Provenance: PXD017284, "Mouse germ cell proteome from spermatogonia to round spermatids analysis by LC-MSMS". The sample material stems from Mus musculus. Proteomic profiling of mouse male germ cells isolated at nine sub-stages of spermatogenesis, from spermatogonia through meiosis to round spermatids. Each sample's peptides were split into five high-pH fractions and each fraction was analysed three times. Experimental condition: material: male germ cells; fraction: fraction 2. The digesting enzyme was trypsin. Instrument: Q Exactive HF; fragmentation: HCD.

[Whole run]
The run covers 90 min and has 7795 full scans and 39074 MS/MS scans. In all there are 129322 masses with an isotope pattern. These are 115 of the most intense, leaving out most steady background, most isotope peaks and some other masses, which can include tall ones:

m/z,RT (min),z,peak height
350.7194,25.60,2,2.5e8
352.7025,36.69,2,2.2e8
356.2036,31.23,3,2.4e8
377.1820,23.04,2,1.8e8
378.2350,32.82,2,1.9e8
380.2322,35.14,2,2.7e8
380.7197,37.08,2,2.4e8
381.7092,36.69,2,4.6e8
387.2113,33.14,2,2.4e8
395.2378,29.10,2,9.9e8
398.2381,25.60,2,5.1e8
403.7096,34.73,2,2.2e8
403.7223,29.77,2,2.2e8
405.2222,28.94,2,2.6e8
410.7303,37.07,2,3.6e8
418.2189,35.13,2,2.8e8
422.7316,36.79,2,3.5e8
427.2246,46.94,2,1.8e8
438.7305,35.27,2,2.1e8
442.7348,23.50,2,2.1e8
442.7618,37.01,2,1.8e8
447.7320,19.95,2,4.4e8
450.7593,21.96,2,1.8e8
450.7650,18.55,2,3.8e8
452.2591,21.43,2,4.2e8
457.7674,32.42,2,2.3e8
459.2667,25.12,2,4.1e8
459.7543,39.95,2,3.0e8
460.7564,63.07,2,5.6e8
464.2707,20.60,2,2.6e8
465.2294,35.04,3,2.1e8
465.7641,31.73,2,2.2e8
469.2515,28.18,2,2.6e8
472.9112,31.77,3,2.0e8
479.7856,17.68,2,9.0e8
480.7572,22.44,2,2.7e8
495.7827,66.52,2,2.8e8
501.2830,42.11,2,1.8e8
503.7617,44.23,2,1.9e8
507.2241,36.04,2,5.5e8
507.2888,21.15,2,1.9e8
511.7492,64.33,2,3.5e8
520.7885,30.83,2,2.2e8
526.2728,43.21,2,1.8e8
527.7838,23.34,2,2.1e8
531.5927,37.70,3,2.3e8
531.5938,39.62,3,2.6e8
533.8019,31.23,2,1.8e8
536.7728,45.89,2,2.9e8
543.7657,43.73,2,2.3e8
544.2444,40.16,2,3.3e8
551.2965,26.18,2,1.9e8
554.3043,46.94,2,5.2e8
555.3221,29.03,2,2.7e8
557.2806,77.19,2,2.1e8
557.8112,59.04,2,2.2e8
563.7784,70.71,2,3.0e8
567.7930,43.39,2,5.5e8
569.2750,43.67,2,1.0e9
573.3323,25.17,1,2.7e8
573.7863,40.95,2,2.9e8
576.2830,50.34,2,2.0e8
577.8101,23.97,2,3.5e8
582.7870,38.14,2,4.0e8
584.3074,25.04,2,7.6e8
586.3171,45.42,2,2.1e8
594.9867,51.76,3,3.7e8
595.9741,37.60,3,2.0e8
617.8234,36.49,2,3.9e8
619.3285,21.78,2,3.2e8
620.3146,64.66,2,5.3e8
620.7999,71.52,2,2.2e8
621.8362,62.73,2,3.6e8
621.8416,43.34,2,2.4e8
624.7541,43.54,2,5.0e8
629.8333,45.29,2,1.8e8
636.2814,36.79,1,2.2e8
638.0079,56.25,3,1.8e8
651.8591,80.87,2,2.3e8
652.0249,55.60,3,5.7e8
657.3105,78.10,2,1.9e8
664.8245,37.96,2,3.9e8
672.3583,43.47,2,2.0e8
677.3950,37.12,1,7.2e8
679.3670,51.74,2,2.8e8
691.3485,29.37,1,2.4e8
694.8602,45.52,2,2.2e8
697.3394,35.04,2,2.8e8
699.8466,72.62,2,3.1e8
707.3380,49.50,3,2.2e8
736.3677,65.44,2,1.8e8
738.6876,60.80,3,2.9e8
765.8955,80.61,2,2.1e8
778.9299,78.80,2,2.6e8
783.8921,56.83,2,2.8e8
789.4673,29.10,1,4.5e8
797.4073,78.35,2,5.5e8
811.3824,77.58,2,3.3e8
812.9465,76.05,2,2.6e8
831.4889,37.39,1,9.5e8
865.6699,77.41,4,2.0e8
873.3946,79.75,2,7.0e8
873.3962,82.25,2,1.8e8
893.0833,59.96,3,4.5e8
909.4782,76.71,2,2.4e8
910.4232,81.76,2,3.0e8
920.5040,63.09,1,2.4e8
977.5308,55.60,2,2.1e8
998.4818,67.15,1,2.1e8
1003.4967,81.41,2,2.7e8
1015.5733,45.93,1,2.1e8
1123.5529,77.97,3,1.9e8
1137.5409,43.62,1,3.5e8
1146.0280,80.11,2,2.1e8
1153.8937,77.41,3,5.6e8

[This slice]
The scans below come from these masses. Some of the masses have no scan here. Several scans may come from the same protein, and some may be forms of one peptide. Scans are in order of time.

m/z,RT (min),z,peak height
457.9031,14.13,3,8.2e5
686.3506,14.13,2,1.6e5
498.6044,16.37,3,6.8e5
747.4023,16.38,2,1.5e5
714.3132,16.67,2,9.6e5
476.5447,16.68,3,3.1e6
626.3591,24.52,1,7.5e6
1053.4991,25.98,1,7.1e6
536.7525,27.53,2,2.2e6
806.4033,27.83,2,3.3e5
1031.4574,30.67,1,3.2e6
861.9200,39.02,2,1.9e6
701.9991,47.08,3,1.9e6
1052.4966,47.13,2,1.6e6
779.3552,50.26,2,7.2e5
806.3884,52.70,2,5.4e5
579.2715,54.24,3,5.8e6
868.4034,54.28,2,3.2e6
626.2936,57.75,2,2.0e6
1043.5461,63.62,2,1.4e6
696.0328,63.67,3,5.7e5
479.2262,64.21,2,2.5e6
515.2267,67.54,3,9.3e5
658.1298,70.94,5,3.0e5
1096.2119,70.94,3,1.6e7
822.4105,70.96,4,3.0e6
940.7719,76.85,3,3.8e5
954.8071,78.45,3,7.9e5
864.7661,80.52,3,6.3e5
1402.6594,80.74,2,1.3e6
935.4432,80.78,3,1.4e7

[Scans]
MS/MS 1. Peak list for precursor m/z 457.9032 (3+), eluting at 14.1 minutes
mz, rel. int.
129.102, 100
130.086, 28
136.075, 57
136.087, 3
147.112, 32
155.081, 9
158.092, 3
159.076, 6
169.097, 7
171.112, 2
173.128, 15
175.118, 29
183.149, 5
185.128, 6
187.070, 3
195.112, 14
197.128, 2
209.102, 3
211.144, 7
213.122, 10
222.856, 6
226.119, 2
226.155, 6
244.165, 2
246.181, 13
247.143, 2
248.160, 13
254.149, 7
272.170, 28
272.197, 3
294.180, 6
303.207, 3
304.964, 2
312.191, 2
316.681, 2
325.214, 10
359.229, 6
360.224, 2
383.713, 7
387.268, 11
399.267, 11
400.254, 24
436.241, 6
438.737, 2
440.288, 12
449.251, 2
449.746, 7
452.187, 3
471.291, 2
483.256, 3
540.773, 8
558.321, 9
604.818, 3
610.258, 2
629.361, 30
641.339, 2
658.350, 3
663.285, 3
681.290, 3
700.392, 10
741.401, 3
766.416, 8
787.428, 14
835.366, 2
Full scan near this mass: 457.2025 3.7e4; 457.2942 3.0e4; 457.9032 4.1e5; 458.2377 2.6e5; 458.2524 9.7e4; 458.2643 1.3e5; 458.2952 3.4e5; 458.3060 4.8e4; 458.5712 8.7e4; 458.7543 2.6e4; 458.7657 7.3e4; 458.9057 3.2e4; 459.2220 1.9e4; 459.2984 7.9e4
Suggested sequence: YKDAQHASAPGVK
Assignment confidence: very high, 99%
Protein: RNA-binding protein 28 (Rbm28, Q8CGC6)
Ion assignments: y1-H2O 129.10 | y1-NH3 130.09 | immonium Y 136.08 | y1 147.11 | internal APG 226.12 | y2 246.18 | internal PGV 254.15 | y3 303.21 | y8(2+) 383.71 | y4 400.25 | y9-H2O(2+) 438.74 | internal DAQH 452.19 | y5 471.29 | y10(2+) 483.26 | y11(2+) 540.77 | y6 558.32 | y12(2+) 604.82 | y7 629.36 | y8 766.42

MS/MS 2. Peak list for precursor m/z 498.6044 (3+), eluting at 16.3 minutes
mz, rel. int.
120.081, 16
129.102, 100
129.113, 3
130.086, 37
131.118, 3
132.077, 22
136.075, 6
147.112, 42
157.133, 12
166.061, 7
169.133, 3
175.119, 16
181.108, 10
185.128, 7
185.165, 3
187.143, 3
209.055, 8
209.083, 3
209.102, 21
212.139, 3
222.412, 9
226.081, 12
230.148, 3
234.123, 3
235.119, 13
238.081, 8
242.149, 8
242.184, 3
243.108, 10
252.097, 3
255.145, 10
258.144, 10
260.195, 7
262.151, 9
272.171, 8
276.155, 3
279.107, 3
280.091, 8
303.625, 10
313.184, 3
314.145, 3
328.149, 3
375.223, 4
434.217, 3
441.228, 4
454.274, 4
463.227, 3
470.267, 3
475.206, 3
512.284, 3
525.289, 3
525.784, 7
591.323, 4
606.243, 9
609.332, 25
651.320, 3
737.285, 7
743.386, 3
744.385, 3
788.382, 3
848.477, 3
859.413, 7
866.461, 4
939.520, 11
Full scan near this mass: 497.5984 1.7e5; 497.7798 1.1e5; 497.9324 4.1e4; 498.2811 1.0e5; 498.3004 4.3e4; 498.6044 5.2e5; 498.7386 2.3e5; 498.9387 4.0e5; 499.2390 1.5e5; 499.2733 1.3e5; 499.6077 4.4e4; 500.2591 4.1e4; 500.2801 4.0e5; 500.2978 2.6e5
Suggested sequence: NQALQTTKPHVEK
Assignment confidence: very high, 99%
Protein: C2 domain-containing protein 5 (C2cd5, Q7TPS5)
Ion assignments: y1-H2O 129.10 | y1-NH3 130.09 | y1 147.11 | b2-NH3 226.08 | b2 243.11 | y2-H2O 258.14 | y2 276.16 | internal QAL 313.18 | b3 314.15 | y3 375.22 | internal PHVE 463.23 | y8(2+) 470.27 | y4 512.28 | y9-H2O(2+) 525.29 | y9-NH3(2+) 525.78 | y5-H2O 591.32 | y5 609.33 | y8 939.52
Probable second peptide in the scan: HAHEMMLK [z=2] - b2 209.10 | y2 260.20 | b4 475.21 | b5 606.24 | y5 651.32 | b6 737.29 | y6 788.38 | y7 859.41

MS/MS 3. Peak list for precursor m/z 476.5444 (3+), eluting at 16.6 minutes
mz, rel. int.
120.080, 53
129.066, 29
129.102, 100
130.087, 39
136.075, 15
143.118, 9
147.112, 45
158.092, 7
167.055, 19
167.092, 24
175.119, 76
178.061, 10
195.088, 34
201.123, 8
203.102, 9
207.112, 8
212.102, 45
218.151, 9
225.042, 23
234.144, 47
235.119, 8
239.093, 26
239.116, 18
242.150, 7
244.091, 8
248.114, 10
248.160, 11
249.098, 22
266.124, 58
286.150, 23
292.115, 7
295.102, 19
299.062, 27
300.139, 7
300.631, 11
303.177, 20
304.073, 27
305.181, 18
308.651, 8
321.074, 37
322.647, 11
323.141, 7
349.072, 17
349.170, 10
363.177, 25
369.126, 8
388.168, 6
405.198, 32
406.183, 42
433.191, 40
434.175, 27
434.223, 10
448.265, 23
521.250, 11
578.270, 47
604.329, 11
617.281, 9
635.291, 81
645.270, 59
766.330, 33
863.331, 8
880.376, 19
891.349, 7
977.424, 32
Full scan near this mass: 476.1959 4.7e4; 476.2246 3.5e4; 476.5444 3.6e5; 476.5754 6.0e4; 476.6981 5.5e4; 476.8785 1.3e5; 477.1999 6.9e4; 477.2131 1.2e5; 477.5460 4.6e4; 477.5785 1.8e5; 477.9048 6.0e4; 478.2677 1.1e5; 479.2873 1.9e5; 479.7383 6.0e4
Suggested sequence: QQGHPNMGGSMQR
Assignment confidence: very high, 99%
Protein: Single-stranded DNA-binding protein 3 (Ssbp3, Q9D032)
Ion assignments: y1-NH3 158.09 | y1 175.12 | b2-H2O 239.12 | a3 286.15 | y2 303.18 | b6-H2O(2+) 322.65 | b6-NH3(2+) 323.14 | b7-H2O(2+) 388.17 | internal GHPN 406.18 | b4-H2O 433.19 | b4-NH3 434.18 | y3 434.22 | y4 521.25 | y5 578.27 | y6-H2O 617.28 | y6 635.29 | b6-NH3 645.27 | y7 766.33 | y8 880.38 | y9 977.42

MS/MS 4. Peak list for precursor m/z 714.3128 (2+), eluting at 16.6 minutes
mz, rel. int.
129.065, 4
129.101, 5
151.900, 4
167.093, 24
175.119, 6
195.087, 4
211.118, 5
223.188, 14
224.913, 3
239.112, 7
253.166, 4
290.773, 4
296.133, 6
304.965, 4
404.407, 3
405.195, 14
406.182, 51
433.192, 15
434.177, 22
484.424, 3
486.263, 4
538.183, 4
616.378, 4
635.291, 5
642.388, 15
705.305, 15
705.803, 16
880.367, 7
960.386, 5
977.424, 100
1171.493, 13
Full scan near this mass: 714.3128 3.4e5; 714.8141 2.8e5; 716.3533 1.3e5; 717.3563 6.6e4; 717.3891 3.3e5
Same neutral mass as scan 3, at another charge and at about the same time. Recurring here: that scan's y1, y6, y8 and y9.
Suggested sequence: QQGHPNMGGSMQR
Assignment confidence: high, 90%
Protein: Single-stranded DNA-binding protein 3 (Ssbp3, Q9D032)
Ion assignments: internal GH-CO 167.09 | y1 175.12 | internal GH 195.09 | b2-H2O 239.11 | b3-H2O 296.13 | internal GHPN 406.18 | b4-H2O 433.19 | b4-NH3 434.18 | y6 635.29 | precursor-H2O(2+) 705.31 | precursor-NH3(2+) 705.80 | y8 880.37 | y9-NH3 960.39 | y9 977.42 | y11 1171.49

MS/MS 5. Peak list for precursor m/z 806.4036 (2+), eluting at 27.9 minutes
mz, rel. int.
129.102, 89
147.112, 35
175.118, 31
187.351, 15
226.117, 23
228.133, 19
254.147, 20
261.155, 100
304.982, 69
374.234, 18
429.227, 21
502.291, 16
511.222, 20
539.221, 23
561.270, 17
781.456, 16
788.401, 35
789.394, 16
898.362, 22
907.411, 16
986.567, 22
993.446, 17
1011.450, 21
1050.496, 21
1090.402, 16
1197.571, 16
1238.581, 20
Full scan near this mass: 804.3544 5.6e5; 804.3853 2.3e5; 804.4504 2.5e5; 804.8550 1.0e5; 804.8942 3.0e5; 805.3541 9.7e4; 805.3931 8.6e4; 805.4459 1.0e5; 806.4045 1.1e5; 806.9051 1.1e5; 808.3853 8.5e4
Suggested sequence: EASNHSSGAGLVQINK
Assignment confidence: very high, 99%
Protein: Cation-dependent mannose-6-phosphate receptor (M6pr, P24668)
Ion assignments: y1-H2O 129.10 | y1 147.11 | y2 261.16 | y3 374.23 | y4 502.29 | a5 511.22 | b5 539.22 | b10 898.36 | y10 986.57 | b11-H2O 993.45 | b11 1011.45 | b13 1238.58

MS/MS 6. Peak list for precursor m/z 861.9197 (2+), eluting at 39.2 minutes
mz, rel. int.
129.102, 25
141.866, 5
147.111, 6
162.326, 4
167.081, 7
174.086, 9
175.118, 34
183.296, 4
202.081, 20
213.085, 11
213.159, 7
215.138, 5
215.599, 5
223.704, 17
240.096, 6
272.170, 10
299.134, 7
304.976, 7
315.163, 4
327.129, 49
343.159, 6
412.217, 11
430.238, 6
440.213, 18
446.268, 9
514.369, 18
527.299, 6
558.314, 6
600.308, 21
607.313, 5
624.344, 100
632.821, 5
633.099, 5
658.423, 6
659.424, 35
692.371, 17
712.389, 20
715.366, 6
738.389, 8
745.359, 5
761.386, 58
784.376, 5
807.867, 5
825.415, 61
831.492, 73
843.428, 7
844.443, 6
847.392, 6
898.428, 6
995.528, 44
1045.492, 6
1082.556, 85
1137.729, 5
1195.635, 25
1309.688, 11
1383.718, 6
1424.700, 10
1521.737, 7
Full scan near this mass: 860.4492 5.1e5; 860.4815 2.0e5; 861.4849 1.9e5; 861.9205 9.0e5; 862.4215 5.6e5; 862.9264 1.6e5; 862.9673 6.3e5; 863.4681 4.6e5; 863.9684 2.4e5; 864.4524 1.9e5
Suggested sequence: NSPN(deam)NISGISNPPGTPR
Assignment confidence: high, 90%
Other contenders: NSPNN(deam)ISGISNPPGTPR (very low, 10%)
Protein: Single-stranded DNA-binding protein 3 (Ssbp3, Q9D032)
Ion assignments under the best match: a2 174.09 | y1 175.12 | b2 202.08 | internal PN(deam) 213.09 | y2 272.17 | b3 299.13 | internal NIS 315.16 | internal PN(deam)N 327.13 | internal N(deam)NI 343.16 | internal ISNP 412.22 | y4 430.24 | internal PN(deam)NI 440.21 | y5 527.30 | y6-NH3 607.31 | y6 624.34 | y7 738.39 | y15(2+) 761.39 | y8 825.42 | b9 898.43 | y10 995.53 | y11 1082.56 | y12 1195.64 | y13 1309.69 | y14 1424.70 | y15 1521.74

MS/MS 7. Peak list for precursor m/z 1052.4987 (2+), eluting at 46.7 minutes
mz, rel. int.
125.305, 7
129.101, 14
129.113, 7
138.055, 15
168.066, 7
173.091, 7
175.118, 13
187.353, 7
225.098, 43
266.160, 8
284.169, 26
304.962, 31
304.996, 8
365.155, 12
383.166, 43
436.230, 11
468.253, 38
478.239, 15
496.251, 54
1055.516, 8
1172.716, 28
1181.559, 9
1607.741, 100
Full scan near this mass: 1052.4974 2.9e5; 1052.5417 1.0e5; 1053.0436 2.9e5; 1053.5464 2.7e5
Suggested sequence: HSSALPPESAQVQGYDFNR selected as M+1
Assignment confidence: high, 90%
Protein: Deoxyhypusine synthase (Dhps, Q3TXU5)
Ion assignments: immonium R 129.11 | y1 175.12 | b2 225.10 | b4-H2O 365.16 | b4 383.17 | y3 436.23 | a5 468.25 | b5-H2O 478.24 | b5 496.25 | y14 1607.74

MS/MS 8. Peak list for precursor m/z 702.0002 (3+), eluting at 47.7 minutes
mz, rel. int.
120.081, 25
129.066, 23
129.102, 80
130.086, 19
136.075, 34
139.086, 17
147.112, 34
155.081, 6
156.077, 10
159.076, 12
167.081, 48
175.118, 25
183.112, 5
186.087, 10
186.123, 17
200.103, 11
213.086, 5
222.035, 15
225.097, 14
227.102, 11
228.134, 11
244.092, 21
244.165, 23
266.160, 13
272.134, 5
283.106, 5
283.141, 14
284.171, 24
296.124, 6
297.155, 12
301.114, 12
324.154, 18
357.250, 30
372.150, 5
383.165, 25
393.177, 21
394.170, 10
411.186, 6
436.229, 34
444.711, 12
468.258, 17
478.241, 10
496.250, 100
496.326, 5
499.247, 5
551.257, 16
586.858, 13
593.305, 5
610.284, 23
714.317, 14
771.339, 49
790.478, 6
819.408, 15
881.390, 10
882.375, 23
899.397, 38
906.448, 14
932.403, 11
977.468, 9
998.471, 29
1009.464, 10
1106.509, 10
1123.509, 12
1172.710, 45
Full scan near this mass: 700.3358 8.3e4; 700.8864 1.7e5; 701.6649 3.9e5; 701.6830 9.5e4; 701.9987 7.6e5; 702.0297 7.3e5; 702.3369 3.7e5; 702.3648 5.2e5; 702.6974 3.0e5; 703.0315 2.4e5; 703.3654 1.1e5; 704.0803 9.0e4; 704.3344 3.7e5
Suggested sequence: HSSALPPESAQVQGYDFNR selected as M+1
Assignment confidence: very high, 98%
Protein: Deoxyhypusine synthase (Dhps, Q3TXU5)
Ion assignments: immonium F 120.08 | immonium Y 136.08 | internal SA 159.08 | y1 175.12 | internal QG 186.09 | internal AQ 200.10 | b2 225.10 | internal PE 227.10 | internal QV 228.13 | y2-NH3 272.13 | b6(2+) 297.16 | internal PPE 324.15 | b4 383.17 | internal PPES 411.19 | y3 436.23 | b9-H2O(2+) 444.71 | a5 468.26 | b5-H2O 478.24 | b5 496.25 | y4 551.26 | b6 593.31 | internal PPESAQ 610.28 | y5 714.32 | y6 771.34 | y7-H2O 881.39 | y7-NH3 882.38 | y7 899.40 | b10 977.47 | y8 998.47

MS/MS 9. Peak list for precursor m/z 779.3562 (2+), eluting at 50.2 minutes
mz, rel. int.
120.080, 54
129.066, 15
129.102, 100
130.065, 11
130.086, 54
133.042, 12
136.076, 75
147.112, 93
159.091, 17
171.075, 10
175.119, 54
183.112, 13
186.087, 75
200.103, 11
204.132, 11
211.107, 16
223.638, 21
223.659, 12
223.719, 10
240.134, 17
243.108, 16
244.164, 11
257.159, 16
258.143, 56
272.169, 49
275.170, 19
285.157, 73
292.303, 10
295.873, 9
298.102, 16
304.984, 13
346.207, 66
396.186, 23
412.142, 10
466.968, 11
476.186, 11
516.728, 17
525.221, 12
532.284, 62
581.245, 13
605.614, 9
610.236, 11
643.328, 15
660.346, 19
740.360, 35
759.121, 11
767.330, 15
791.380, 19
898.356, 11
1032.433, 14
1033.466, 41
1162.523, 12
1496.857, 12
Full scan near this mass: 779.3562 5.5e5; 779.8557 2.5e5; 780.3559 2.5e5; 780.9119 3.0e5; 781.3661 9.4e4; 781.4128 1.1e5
Suggested sequence: (pyro)-QVGQENQMQWAQK
Assignment confidence: very high, 99%
Protein: Maleylacetoacetate isomerase (Gstz1, Q9WVL0)
Ion assignments: y1-H2O 129.10 | y1-NH3 130.09 | y1 147.11 | immonium W 159.09 | a2 183.11 | b2 211.11 | a3 240.13 | y2-H2O 257.16 | y2-NH3 258.14 | y2 275.17 | internal VGQ 285.16 | y3 346.21 | b4 396.19 | b5 525.22 | y4 532.28 | y5 660.35 | b7 767.33 | y6 791.38 | b8 898.36 | y9 1162.52

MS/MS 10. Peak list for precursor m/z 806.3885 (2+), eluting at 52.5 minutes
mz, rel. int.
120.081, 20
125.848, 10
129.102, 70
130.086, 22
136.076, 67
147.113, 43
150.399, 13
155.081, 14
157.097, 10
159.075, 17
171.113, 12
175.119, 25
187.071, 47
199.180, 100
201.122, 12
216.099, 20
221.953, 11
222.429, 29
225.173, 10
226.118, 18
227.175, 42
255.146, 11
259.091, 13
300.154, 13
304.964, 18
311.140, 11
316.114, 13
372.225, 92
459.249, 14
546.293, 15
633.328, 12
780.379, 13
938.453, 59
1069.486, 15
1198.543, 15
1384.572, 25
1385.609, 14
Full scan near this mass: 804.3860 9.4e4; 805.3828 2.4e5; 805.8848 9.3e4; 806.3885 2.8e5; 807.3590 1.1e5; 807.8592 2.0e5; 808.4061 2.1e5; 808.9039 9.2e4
Suggested sequence: ILGEEMGTFSSSPQK selected as M+1
Assignment confidence: very high, 99%
Protein: Serine/threonine-protein kinase TAO2 (Taok2, Q6ZQ29)
Ion assignments: immonium F 120.08 | y1-H2O 129.10 | y1-NH3 130.09 | y1 147.11 | internal GT 159.08 | internal LG 171.11 | internal GE 187.07 | a2 199.18 | internal PQ 226.12 | b2 227.18 | internal EE 259.09 | internal LGE 300.15 | internal GEE 316.11 | y3 372.23 | y4 459.25 | y5 546.29 | y6 633.33 | y7 780.38 | y9 938.45 | y10 1069.49 | y11 1198.54

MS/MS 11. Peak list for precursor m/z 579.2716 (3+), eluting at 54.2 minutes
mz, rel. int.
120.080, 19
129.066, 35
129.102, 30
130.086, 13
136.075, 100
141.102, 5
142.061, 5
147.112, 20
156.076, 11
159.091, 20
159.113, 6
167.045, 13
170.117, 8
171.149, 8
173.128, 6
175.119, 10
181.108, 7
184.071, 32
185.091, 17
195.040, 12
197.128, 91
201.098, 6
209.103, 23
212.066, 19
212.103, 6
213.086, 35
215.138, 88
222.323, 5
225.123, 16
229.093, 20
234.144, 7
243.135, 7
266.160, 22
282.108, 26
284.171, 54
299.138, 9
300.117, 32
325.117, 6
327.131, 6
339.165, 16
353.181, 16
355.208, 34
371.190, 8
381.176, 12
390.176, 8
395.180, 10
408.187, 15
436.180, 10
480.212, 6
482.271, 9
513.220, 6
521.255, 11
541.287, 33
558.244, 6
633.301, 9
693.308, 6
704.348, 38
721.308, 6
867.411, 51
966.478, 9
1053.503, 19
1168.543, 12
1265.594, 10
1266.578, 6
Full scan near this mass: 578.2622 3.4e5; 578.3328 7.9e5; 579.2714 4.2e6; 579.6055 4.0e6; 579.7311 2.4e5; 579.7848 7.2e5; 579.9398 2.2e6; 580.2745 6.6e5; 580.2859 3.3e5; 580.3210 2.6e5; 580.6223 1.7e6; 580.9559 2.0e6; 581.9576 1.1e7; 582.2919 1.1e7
Suggested sequence: EINNPDSVYYWAHK
Assignment confidence: very high, 99%
Protein: Deoxyhypusine synthase (Dhps, Q3TXU5)
Ion assignments: y1-H2O 129.10 | y1-NH3 130.09 | immonium Y 136.08 | y1 147.11 | immonium W 159.09 | internal AH-CO 181.11 | internal PD-CO 185.09 | internal NN-CO 201.10 | internal AH 209.10 | internal NP 212.10 | internal PD 213.09 | a2 215.14 | b2-H2O 225.12 | internal NN 229.09 | b2 243.14 | y2-H2O 266.16 | internal PDS-H2O 282.11 | y2 284.17 | internal YY-CO 299.14 | internal PDS 300.12 | internal YY 327.13 | b3-H2O 339.17 | y3 355.21 | internal WAH 395.18 | y4 541.29 | internal YWAH 558.24 | y10(2+) 633.30 | y5 704.35 | y6 867.41 | y7 966.48 | y8 1053.50 | y9 1168.54 | y10 1265.59

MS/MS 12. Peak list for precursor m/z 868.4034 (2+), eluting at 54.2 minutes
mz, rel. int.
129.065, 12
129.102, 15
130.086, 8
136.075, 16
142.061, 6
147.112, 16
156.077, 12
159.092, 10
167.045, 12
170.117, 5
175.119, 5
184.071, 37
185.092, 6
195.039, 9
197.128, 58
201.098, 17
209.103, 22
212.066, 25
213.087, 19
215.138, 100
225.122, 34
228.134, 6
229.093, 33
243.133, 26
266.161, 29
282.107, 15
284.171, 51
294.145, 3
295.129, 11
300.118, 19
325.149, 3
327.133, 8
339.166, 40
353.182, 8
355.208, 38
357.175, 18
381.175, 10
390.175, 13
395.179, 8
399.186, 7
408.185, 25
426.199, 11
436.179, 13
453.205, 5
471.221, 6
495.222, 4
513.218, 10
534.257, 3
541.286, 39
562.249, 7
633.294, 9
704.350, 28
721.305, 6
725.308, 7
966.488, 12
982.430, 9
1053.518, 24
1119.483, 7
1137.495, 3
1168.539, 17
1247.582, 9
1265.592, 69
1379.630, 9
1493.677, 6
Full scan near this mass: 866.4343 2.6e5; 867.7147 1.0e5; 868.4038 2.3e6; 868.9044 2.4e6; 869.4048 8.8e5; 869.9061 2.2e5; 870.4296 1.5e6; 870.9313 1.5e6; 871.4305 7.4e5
Same neutral mass as scan 11, in a different charge state and at about the same time. Recurring here: scan 11's y3, y4, y5, y7, y8, y9, y10 and y10(2+).
Suggested sequence: EINNPDSVYYWAHK
Assignment confidence: very high, 99%
Protein: Deoxyhypusine synthase (Dhps, Q3TXU5)
Ion assignments: y1-H2O 129.10 | y1-NH3 130.09 | immonium Y 136.08 | y1 147.11 | immonium W 159.09 | internal PD-CO 185.09 | internal NN-CO 201.10 | internal AH 209.10 | internal PD 213.09 | a2 215.14 | b2-H2O 225.12 | internal IN 228.13 | internal NN 229.09 | b2 243.13 | y2-H2O 266.16 | internal PDS-H2O 282.11 | y2 284.17 | internal PDS 300.12 | internal YY 327.13 | b3-H2O 339.17 | y3 355.21 | b3 357.18 | internal WAH 395.18 | internal PDSV 399.19 | internal VYY 426.20 | b4-H2O 453.21 | b4 471.22 | y4 541.29 | internal PDSVY 562.25 | y10(2+) 633.29 | y5 704.35 | internal PDSVYY 725.31 | y7 966.49 | y8 1053.52 | y9 1168.54 | y10-H2O 1247.58 | y10 1265.59 | y11 1379.63 | y12 1493.68

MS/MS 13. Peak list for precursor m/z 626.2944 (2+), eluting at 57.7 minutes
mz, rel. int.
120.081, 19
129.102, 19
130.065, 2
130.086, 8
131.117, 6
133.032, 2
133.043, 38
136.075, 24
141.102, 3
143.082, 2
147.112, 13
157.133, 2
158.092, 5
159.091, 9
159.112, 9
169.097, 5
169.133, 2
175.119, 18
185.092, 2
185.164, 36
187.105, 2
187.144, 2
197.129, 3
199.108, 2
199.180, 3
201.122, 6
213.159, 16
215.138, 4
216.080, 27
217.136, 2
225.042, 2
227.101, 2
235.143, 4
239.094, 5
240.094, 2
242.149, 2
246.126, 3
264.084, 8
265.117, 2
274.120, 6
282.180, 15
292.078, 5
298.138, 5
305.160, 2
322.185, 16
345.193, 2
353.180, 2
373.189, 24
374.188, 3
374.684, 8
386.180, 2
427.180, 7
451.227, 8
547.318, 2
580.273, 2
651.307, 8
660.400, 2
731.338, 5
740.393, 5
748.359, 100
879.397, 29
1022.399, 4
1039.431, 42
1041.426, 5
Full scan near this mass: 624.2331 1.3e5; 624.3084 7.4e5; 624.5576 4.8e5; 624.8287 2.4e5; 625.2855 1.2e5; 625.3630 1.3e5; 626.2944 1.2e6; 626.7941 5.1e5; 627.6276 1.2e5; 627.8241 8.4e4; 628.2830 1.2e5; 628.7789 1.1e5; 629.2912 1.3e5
Suggested sequence: VLC(cam)MPAEEFR
Assignment confidence: very high, 99%
Protein: N-lysine methyltransferase SETD6 (Setd6, Q9CWY3)
Ion assignments: immonium F 120.08 | immonium C(cam) 133.04 | internal PA-CO 141.10 | y1-NH3 158.09 | internal PA 169.10 | y1 175.12 | a2 185.16 | b2 213.16 | internal LC(cam)-CO 246.13 | internal C(cam)M-CO 264.08 | internal LC(cam) 274.12 | internal C(cam)M 292.08 | internal PAE 298.14 | y2-NH3 305.16 | y2 322.19 | a3 345.19 | b3 373.19 | y6(2+) 374.68 | internal PAEE 427.18 | y3 451.23 | y4 580.27 | y5 651.31 | y6-NH3 731.34 | y6 748.36 | y7 879.40 | y8-NH3 1022.40 | y8 1039.43

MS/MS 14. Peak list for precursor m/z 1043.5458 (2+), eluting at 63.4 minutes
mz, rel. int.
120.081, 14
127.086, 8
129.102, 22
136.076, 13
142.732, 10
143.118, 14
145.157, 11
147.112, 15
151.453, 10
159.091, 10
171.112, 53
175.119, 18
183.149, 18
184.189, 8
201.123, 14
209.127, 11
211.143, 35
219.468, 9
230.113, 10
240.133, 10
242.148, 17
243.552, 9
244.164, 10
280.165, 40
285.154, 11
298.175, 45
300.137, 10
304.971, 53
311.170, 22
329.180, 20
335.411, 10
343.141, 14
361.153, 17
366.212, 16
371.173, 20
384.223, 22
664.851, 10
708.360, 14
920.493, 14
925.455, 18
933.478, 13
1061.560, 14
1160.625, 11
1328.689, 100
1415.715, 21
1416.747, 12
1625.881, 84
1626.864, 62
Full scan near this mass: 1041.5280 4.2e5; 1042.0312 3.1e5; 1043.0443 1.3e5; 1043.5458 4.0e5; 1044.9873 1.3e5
Suggested sequence: VAASMPLSPAVQTEEAVGTVK selected as M+1
Assignment confidence: very high, 99%
Protein: Histone-lysine N-methyltransferase 2B (Kmt2b, O08550)
Ion assignments: y1-H2O 129.10 | a2 143.12 | y1 147.11 | b2 171.11 | internal AAS 230.11 | b3 242.15 | internal PLS-H2O 280.17 | internal PLS 298.18 | b4-H2O 311.17 | b4 329.18 | internal AASM 361.15 | y13(2+) 664.85 | y14(2+) 708.36 | y9 933.48 | y10 1061.56 | y11 1160.63 | y13 1328.69 | y14 1415.72 | y16 1625.88

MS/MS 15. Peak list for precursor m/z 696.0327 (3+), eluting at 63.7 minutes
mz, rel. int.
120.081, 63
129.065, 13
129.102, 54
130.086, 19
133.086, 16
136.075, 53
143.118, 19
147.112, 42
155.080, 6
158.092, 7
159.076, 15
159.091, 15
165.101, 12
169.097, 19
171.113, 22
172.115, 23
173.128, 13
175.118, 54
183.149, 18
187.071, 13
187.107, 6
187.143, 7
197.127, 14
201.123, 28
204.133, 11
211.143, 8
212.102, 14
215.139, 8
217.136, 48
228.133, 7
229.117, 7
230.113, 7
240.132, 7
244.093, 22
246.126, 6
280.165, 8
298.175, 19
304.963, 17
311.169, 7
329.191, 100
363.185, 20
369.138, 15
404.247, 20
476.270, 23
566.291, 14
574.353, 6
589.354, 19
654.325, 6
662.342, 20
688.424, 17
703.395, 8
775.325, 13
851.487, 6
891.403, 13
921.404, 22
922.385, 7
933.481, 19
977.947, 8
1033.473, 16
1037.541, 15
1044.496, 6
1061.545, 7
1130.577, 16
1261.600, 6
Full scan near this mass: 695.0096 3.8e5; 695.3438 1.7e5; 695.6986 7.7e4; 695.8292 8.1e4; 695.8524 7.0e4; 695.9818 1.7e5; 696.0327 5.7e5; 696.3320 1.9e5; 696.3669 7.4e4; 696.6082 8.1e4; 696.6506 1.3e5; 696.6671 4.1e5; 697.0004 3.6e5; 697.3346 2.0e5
Suggested sequence: VAASMPLSPAVQTEEAVGTVK selected as M+1
Assignment confidence: high, 90%
Protein: Histone-lysine N-methyltransferase 2B (Kmt2b, O08550)
Ion assignments: y1-H2O 129.10 | y1-NH3 130.09 | a2 143.12 | y1 147.11 | b2 171.11 | b4-H2O 311.17 | y4 404.25 | y6 574.35 | y7 703.40 | y9 933.48 | y10 1061.55

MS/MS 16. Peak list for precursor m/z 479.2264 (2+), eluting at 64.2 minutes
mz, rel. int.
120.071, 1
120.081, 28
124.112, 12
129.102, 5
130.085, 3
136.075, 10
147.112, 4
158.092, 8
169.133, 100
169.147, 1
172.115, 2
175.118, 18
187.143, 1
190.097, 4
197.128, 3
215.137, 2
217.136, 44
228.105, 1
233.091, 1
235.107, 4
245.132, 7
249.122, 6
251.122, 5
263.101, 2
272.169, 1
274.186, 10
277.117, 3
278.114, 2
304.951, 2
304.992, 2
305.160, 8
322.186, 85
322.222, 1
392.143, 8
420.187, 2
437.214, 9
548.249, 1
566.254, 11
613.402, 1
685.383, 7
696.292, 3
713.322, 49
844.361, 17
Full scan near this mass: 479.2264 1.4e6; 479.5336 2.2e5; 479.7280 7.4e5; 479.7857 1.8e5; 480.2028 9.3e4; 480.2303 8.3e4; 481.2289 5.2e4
Suggested sequence: LMFEDFR
Assignment confidence: very high, 99%
Protein: Prolyl 3-hydroxylase OGFOD1 (Ogfod1, Q3U0K8)
Ion assignments: immonium F 120.08 | y1-NH3 158.09 | y1 175.12 | a2 217.14 | internal DF-CO 235.11 | b2 245.13 | internal FE-CO 249.12 | internal DF 263.10 | internal FE 277.12 | y2-NH3 305.16 | y2 322.19 | internal FED 392.14 | y3-NH3 420.19 | y3 437.21 | y4-H2O 548.25 | y4 566.25 | y5-NH3 696.29 | y5 713.32 | y6 844.36

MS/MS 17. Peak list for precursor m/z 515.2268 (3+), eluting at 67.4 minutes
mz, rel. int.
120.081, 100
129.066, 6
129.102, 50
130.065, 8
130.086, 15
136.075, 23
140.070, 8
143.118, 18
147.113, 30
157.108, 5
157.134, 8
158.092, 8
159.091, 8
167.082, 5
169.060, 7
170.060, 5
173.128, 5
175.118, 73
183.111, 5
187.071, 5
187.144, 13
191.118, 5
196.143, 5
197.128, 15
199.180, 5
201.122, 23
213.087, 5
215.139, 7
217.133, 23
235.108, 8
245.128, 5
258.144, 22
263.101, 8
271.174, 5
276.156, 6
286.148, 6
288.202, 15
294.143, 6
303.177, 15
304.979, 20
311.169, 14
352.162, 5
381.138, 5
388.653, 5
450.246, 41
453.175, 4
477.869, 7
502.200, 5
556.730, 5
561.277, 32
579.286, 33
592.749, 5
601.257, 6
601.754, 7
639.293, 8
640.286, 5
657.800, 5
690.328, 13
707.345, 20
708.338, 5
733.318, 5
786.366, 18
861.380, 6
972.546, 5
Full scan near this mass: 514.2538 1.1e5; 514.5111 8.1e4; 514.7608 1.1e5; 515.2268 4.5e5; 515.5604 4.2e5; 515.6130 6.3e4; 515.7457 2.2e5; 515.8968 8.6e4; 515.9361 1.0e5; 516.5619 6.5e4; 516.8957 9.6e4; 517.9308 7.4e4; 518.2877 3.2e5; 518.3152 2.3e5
Suggested sequence: unassigned

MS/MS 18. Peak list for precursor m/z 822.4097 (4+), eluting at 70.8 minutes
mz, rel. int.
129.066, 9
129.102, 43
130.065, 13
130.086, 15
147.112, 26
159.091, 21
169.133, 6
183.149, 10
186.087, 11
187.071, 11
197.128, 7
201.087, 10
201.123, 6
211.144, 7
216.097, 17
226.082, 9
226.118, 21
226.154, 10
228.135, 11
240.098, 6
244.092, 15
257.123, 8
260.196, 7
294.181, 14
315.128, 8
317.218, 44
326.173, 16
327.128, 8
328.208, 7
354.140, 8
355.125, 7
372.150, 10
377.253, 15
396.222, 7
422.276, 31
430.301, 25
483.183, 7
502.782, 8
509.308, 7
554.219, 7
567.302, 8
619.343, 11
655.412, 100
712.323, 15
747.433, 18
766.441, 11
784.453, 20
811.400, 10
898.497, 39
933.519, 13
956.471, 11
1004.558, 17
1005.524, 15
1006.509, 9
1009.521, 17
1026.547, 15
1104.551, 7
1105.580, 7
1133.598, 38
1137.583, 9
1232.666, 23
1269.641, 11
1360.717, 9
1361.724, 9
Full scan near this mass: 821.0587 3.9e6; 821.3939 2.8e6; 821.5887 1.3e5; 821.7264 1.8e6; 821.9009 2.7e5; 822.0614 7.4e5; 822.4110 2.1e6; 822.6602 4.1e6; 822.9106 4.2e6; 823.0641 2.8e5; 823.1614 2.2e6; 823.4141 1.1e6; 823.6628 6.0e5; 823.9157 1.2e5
Suggested sequence: KPPVPLDWAEVQSQGEANADQQNEPQLGLK
Assignment confidence: very high, 99%
Protein: SUMO-activating enzyme subunit 2 (Uba2, Q9Z1F9)
Ion assignments: y1-H2O 129.10 | y1-NH3 130.09 | y1 147.11 | immonium W 159.09 | internal PV-CO 169.13 | internal PL-CO 183.15 | internal QG 186.09 | internal GE 187.07 | internal PV 197.13 | internal AE 201.09 | internal PL 211.14 | internal QS 216.10 | internal PQ 226.12 | b2 226.15 | internal VQ 228.14 | internal DQ 244.09 | internal QQ 257.12 | y2 260.20 | internal PPV 294.18 | internal QGE 315.13 | y3 317.22 | internal PLD 326.17 | y6(2+) 328.21 | internal DQQ 372.15 | internal PQLG 396.22 | b4 422.28 | y4 430.30 | b9(2+) 502.78 | internal PQLGL 509.31 | b10(2+) 567.30 | internal PPVPLD 619.34 | y6 655.41 | internal PLDWAE 712.32 | b7 747.43 | y7-H2O 766.44 | y7 784.45 | y8 898.50 | b8 933.52 | b9 1004.56 | y9 1026.55 | b10 1133.60 | y10-NH3 1137.58 | b11 1232.67 | y11 1269.64 | b12 1360.72 | b12 13C 1361.72

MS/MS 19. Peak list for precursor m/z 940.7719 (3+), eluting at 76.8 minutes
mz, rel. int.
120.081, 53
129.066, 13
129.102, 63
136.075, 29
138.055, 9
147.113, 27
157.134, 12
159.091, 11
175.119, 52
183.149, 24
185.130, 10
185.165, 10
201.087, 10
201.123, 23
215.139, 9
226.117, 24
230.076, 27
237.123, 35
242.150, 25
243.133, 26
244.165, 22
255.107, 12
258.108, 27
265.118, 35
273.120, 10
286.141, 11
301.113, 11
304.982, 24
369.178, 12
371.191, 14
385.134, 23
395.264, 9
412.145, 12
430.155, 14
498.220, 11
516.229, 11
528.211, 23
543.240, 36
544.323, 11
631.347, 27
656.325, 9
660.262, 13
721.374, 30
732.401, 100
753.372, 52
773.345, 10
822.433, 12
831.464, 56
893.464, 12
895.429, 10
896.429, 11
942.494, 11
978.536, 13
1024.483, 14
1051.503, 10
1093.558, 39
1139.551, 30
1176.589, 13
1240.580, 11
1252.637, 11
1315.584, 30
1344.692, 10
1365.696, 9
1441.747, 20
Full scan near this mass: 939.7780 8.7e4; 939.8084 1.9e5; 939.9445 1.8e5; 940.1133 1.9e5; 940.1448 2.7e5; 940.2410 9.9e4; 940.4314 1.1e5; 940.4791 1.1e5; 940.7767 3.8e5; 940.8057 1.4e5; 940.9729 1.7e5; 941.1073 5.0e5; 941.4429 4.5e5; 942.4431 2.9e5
Suggested sequence: GDGAELIWDKDDPPAM(ox)DFVTSAANLR
Assignment confidence: very high, 99%
Protein: SUMO-activating enzyme subunit 2 (Uba2, Q9Z1F9)
Ion assignments: immonium F 120.08 | internal GA 129.07 | immonium W 159.09 | y1 175.12 | internal AE 201.09 | internal VT 201.12 | internal EL-CO 215.14 | b3 230.08 | internal EL 243.13 | internal GAE 258.11 | a4 273.12 | b4 301.11 | internal GAEL 371.19 | b5-H2O 412.15 | b5 430.16 | internal PPAM(ox)D 528.21 | b6 543.24 | y5 544.32 | y6 631.35 | b7 656.33 | y14-CH4SO(2+) 721.37 | y7 732.40 | y14(2+) 753.37 | y8 831.46 | y9 978.54 | y10 1093.56 | y20(2+) 1139.55 | y11 1240.58 | b12 1315.58 | y13-CH4SO 1344.69 | y14-CH4SO 1441.75

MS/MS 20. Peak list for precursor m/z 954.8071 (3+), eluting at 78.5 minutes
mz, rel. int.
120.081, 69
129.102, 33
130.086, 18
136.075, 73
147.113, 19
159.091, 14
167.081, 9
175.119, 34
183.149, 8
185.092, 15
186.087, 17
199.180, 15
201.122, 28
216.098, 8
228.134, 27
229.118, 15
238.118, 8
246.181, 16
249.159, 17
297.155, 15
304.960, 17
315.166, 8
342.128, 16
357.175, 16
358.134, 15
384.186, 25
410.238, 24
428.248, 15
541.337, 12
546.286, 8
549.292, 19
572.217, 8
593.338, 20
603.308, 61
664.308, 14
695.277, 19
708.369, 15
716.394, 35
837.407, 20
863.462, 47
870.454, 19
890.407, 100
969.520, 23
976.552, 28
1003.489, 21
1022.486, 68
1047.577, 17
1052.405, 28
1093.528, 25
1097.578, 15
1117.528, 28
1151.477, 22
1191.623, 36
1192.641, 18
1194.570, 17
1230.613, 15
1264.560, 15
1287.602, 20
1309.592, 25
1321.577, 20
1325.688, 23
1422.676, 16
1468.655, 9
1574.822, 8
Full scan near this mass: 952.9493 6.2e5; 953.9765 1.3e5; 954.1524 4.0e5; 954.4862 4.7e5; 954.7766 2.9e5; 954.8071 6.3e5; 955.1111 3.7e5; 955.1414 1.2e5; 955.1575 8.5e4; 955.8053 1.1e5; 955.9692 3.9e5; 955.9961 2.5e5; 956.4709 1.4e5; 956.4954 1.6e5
Suggested sequence: unassigned

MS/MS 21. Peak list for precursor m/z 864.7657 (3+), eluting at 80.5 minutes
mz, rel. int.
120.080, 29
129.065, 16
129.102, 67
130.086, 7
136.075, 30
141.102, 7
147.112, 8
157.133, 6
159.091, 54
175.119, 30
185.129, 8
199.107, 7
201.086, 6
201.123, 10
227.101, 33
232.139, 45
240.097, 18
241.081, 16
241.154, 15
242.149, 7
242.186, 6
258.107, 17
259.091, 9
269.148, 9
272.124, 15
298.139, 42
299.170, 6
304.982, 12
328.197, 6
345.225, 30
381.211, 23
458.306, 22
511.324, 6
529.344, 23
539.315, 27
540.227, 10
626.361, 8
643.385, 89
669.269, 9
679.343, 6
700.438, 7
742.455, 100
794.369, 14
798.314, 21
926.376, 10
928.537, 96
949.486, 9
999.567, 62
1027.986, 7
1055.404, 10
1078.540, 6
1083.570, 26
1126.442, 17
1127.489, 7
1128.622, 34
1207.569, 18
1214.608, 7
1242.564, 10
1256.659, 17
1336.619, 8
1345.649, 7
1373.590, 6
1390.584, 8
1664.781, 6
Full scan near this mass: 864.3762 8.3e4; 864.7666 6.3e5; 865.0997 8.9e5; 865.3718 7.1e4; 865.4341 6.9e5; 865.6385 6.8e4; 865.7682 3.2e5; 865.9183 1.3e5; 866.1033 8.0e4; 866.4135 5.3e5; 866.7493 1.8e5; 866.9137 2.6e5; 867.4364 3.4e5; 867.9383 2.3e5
Suggested sequence: KLPEAPPSEEEEQEAWVNALLGR
Assignment confidence: very high, 99%
Protein: Testis-expressed protein 2 (Tex2, Q6ZPJ0)
Ion assignments: internal AL-CO 157.13 | immonium W 159.09 | y1 175.12 | internal AL 185.13 | internal PE-CO 199.11 | internal EA 201.09 | internal PE 227.10 | y2 232.14 | internal EQ-H2O 240.10 | internal EE-H2O 241.08 | b2 242.19 | internal EQ 258.11 | internal EE 259.09 | internal PEA 298.14 | internal NAL 299.17 | y3-NH3 328.20 | y3 345.23 | y4 458.31 | a5 511.32 | y5 529.34 | b5 539.32 | internal PPSEE 540.23 | y6-NH3 626.36 | y6 643.39 | internal PPSEEE 669.27 | y7 742.46 | y8 928.54 | b9 949.49 | y9 999.57 | b10 1078.54 | y10 1128.62 | b11 1207.57 | y11 1256.66 | b12 1336.62 | b15 1664.78

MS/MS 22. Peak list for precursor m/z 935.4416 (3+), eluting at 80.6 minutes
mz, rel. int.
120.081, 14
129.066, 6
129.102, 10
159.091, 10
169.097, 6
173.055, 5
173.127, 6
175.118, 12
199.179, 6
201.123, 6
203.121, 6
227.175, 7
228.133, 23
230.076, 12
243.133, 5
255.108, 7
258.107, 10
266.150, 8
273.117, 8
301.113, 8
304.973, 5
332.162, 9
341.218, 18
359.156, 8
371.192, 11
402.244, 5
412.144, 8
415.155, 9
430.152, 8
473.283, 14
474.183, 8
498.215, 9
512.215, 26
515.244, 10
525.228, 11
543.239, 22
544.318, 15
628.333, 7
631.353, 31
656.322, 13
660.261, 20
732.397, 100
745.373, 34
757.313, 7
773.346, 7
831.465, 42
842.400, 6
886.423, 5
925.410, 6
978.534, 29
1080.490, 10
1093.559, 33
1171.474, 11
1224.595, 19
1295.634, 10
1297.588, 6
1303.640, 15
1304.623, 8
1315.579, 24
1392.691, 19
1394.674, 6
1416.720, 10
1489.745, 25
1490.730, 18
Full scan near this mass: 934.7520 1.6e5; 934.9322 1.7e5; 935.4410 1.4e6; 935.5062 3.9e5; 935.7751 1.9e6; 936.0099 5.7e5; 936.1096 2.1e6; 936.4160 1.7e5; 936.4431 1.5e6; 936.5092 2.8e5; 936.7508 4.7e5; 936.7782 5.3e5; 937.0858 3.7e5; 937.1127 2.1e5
Relative to scan 19, this peptide measures about 15.99 Da lighter. Recurring here: scan 19's b12, y1, y5, y6, y7, y8, y9 and y10. Shifted by that mass, divided by the ion's charge: that scan's y11 to 1224.60, y14(2+) to 745.37.
Suggested sequence: GDGAELIWDKDDPPAMDFVTSAANLR
Assignment confidence: very high, 99%
Protein: SUMO-activating enzyme subunit 2 (Uba2, Q9Z1F9)
Ion assignments: immonium F 120.08 | internal GA 129.07 | immonium W 159.09 | internal PA 169.10 | b2 173.06 | internal VT-CO 173.13 | y1 175.12 | internal LI-CO 199.18 | internal VT 201.12 | internal LI 227.18 | internal NL 228.13 | b3 230.08 | internal EL 243.13 | internal GAE 258.11 | internal PPA 266.15 | a4 273.12 | b4 301.11 | internal DKD 359.16 | internal GAEL 371.19 | y3 402.24 | b5-H2O 412.14 | b5 430.15 | y4 473.28 | internal DKDD 474.18 | internal PPAMD 512.22 | a6 515.24 | b6-H2O 525.23 | b6 543.24 | y5 544.32 | y6 631.35 | b7 656.32 | y7 732.40 | y14(2+) 745.37 | y8 831.47 | b8 842.40 | y9 978.53 | y10 1093.56 | y11 1224.60 | y12 1295.63 | b12 1315.58 | y13 1392.69 | y14 1489.75

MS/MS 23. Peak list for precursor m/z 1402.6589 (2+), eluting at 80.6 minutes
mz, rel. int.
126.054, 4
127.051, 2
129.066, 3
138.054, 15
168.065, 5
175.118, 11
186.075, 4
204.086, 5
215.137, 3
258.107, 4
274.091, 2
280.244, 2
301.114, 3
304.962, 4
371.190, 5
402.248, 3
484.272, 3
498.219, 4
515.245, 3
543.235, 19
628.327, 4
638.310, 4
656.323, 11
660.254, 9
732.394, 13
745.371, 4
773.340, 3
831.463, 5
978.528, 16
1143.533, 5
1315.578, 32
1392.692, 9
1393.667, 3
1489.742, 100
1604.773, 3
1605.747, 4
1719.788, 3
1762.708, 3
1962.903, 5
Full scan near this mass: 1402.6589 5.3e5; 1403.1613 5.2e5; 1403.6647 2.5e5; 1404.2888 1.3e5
The same neutral mass as scan 22, at another charge and at about the same time. The peaks in common include scan 22's y1, y3, y7, y8, y9, y13, y14 and y14(2+).
Suggested sequence: GDGAELIWDKDDPPAMDFVTSAANLR
Assignment confidence: very high, 99%
Protein: SUMO-activating enzyme subunit 2 (Uba2, Q9Z1F9)
Ion assignments: internal GA 129.07 | y1 175.12 | internal GAE 258.11 | b4 301.11 | internal GAEL 371.19 | y3 402.25 | a6 515.25 | b6 543.24 | a7 628.33 | b7-H2O 638.31 | b7 656.32 | y7 732.39 | y14(2+) 745.37 | y8 831.46 | y9 978.53 | b12 1315.58 | y13 1392.69 | precursor-H2O(2+) 1393.67 | y14 1489.74 | y15 1604.77 | y16 1719.79 | y18 1962.90

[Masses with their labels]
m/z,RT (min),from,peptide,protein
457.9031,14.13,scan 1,YKDAQHASAPGVK,Rbm28
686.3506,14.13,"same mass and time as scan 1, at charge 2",YKDAQHASAPGVK,Rbm28
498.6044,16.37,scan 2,NQALQTTKPHVEK,C2cd5
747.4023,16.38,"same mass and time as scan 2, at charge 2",NQALQTTKPHVEK,C2cd5
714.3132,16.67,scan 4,QQGHPNMGGSMQR,Ssbp3
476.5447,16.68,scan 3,QQGHPNMGGSMQR,Ssbp3
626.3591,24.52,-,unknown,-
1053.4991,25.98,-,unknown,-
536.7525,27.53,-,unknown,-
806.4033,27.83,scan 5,EASNHSSGAGLVQINK,M6pr
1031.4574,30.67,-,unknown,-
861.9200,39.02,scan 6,NSPN(deam)NISGISNPPGTPR (site uncertain),Ssbp3
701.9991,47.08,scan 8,HSSALPPESAQVQGYDFNR selected as M+1,Dhps
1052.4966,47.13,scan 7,HSSALPPESAQVQGYDFNR selected as M+1,Dhps
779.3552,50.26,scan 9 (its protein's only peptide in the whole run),(pyro)-QVGQENQMQWAQK,Gstz1 (rests on one peptide)
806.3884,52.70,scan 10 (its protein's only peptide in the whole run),ILGEEMGTFSSSPQK selected as M+1,Taok2 (rests on one peptide)
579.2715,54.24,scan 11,EINNPDSVYYWAHK,Dhps
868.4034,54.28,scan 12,EINNPDSVYYWAHK,Dhps
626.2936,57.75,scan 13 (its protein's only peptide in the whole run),VLC(cam)MPAEEFR,Setd6 (rests on one peptide)
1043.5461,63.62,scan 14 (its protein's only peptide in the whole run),VAASMPLSPAVQTEEAVGTVK selected as M+1,Kmt2b (rests on one peptide)
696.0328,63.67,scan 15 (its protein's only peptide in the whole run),VAASMPLSPAVQTEEAVGTVK selected as M+1,Kmt2b (rests on one peptide)
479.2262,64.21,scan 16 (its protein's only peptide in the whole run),LMFEDFR,Ogfod1 (rests on one peptide)
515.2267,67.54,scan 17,unknown,-
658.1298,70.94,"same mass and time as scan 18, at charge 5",KPPVPLDWAEVQSQGEANADQQNEPQLGLK,Uba2
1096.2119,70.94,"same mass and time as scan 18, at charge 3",KPPVPLDWAEVQSQGEANADQQNEPQLGLK,Uba2
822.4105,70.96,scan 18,KPPVPLDWAEVQSQGEANADQQNEPQLGLK,Uba2
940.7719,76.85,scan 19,GDGAELIWDKDDPPAM(ox)DFVTSAANLR,Uba2
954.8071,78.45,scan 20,unknown,-
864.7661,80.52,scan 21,KLPEAPPSEEEEQEAWVNALLGR,Tex2
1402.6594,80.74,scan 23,GDGAELIWDKDDPPAMDFVTSAANLR,Uba2
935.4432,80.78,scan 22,GDGAELIWDKDDPPAMDFVTSAANLR,Uba2

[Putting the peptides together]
- Scans 3, 4 and 6: 2 peptides of Single-stranded DNA-binding protein 3 (Ssbp3, Q9D032). These scans cover residues 190-202 and 346-362 of its 388 residues.
- Scans 7, 8, 11 and 12: 2 peptides of Deoxyhypusine synthase (Dhps, Q3TXU5). These scans cover residues 20-38 and 213-226 of its 369 residues.
- Scans 18, 19, 22 and 23: 2 peptides of SUMO-activating enzyme subunit 2 (Uba2, Q9Z1F9). These scans cover residues 277-306 and 335-360 of its 638 residues.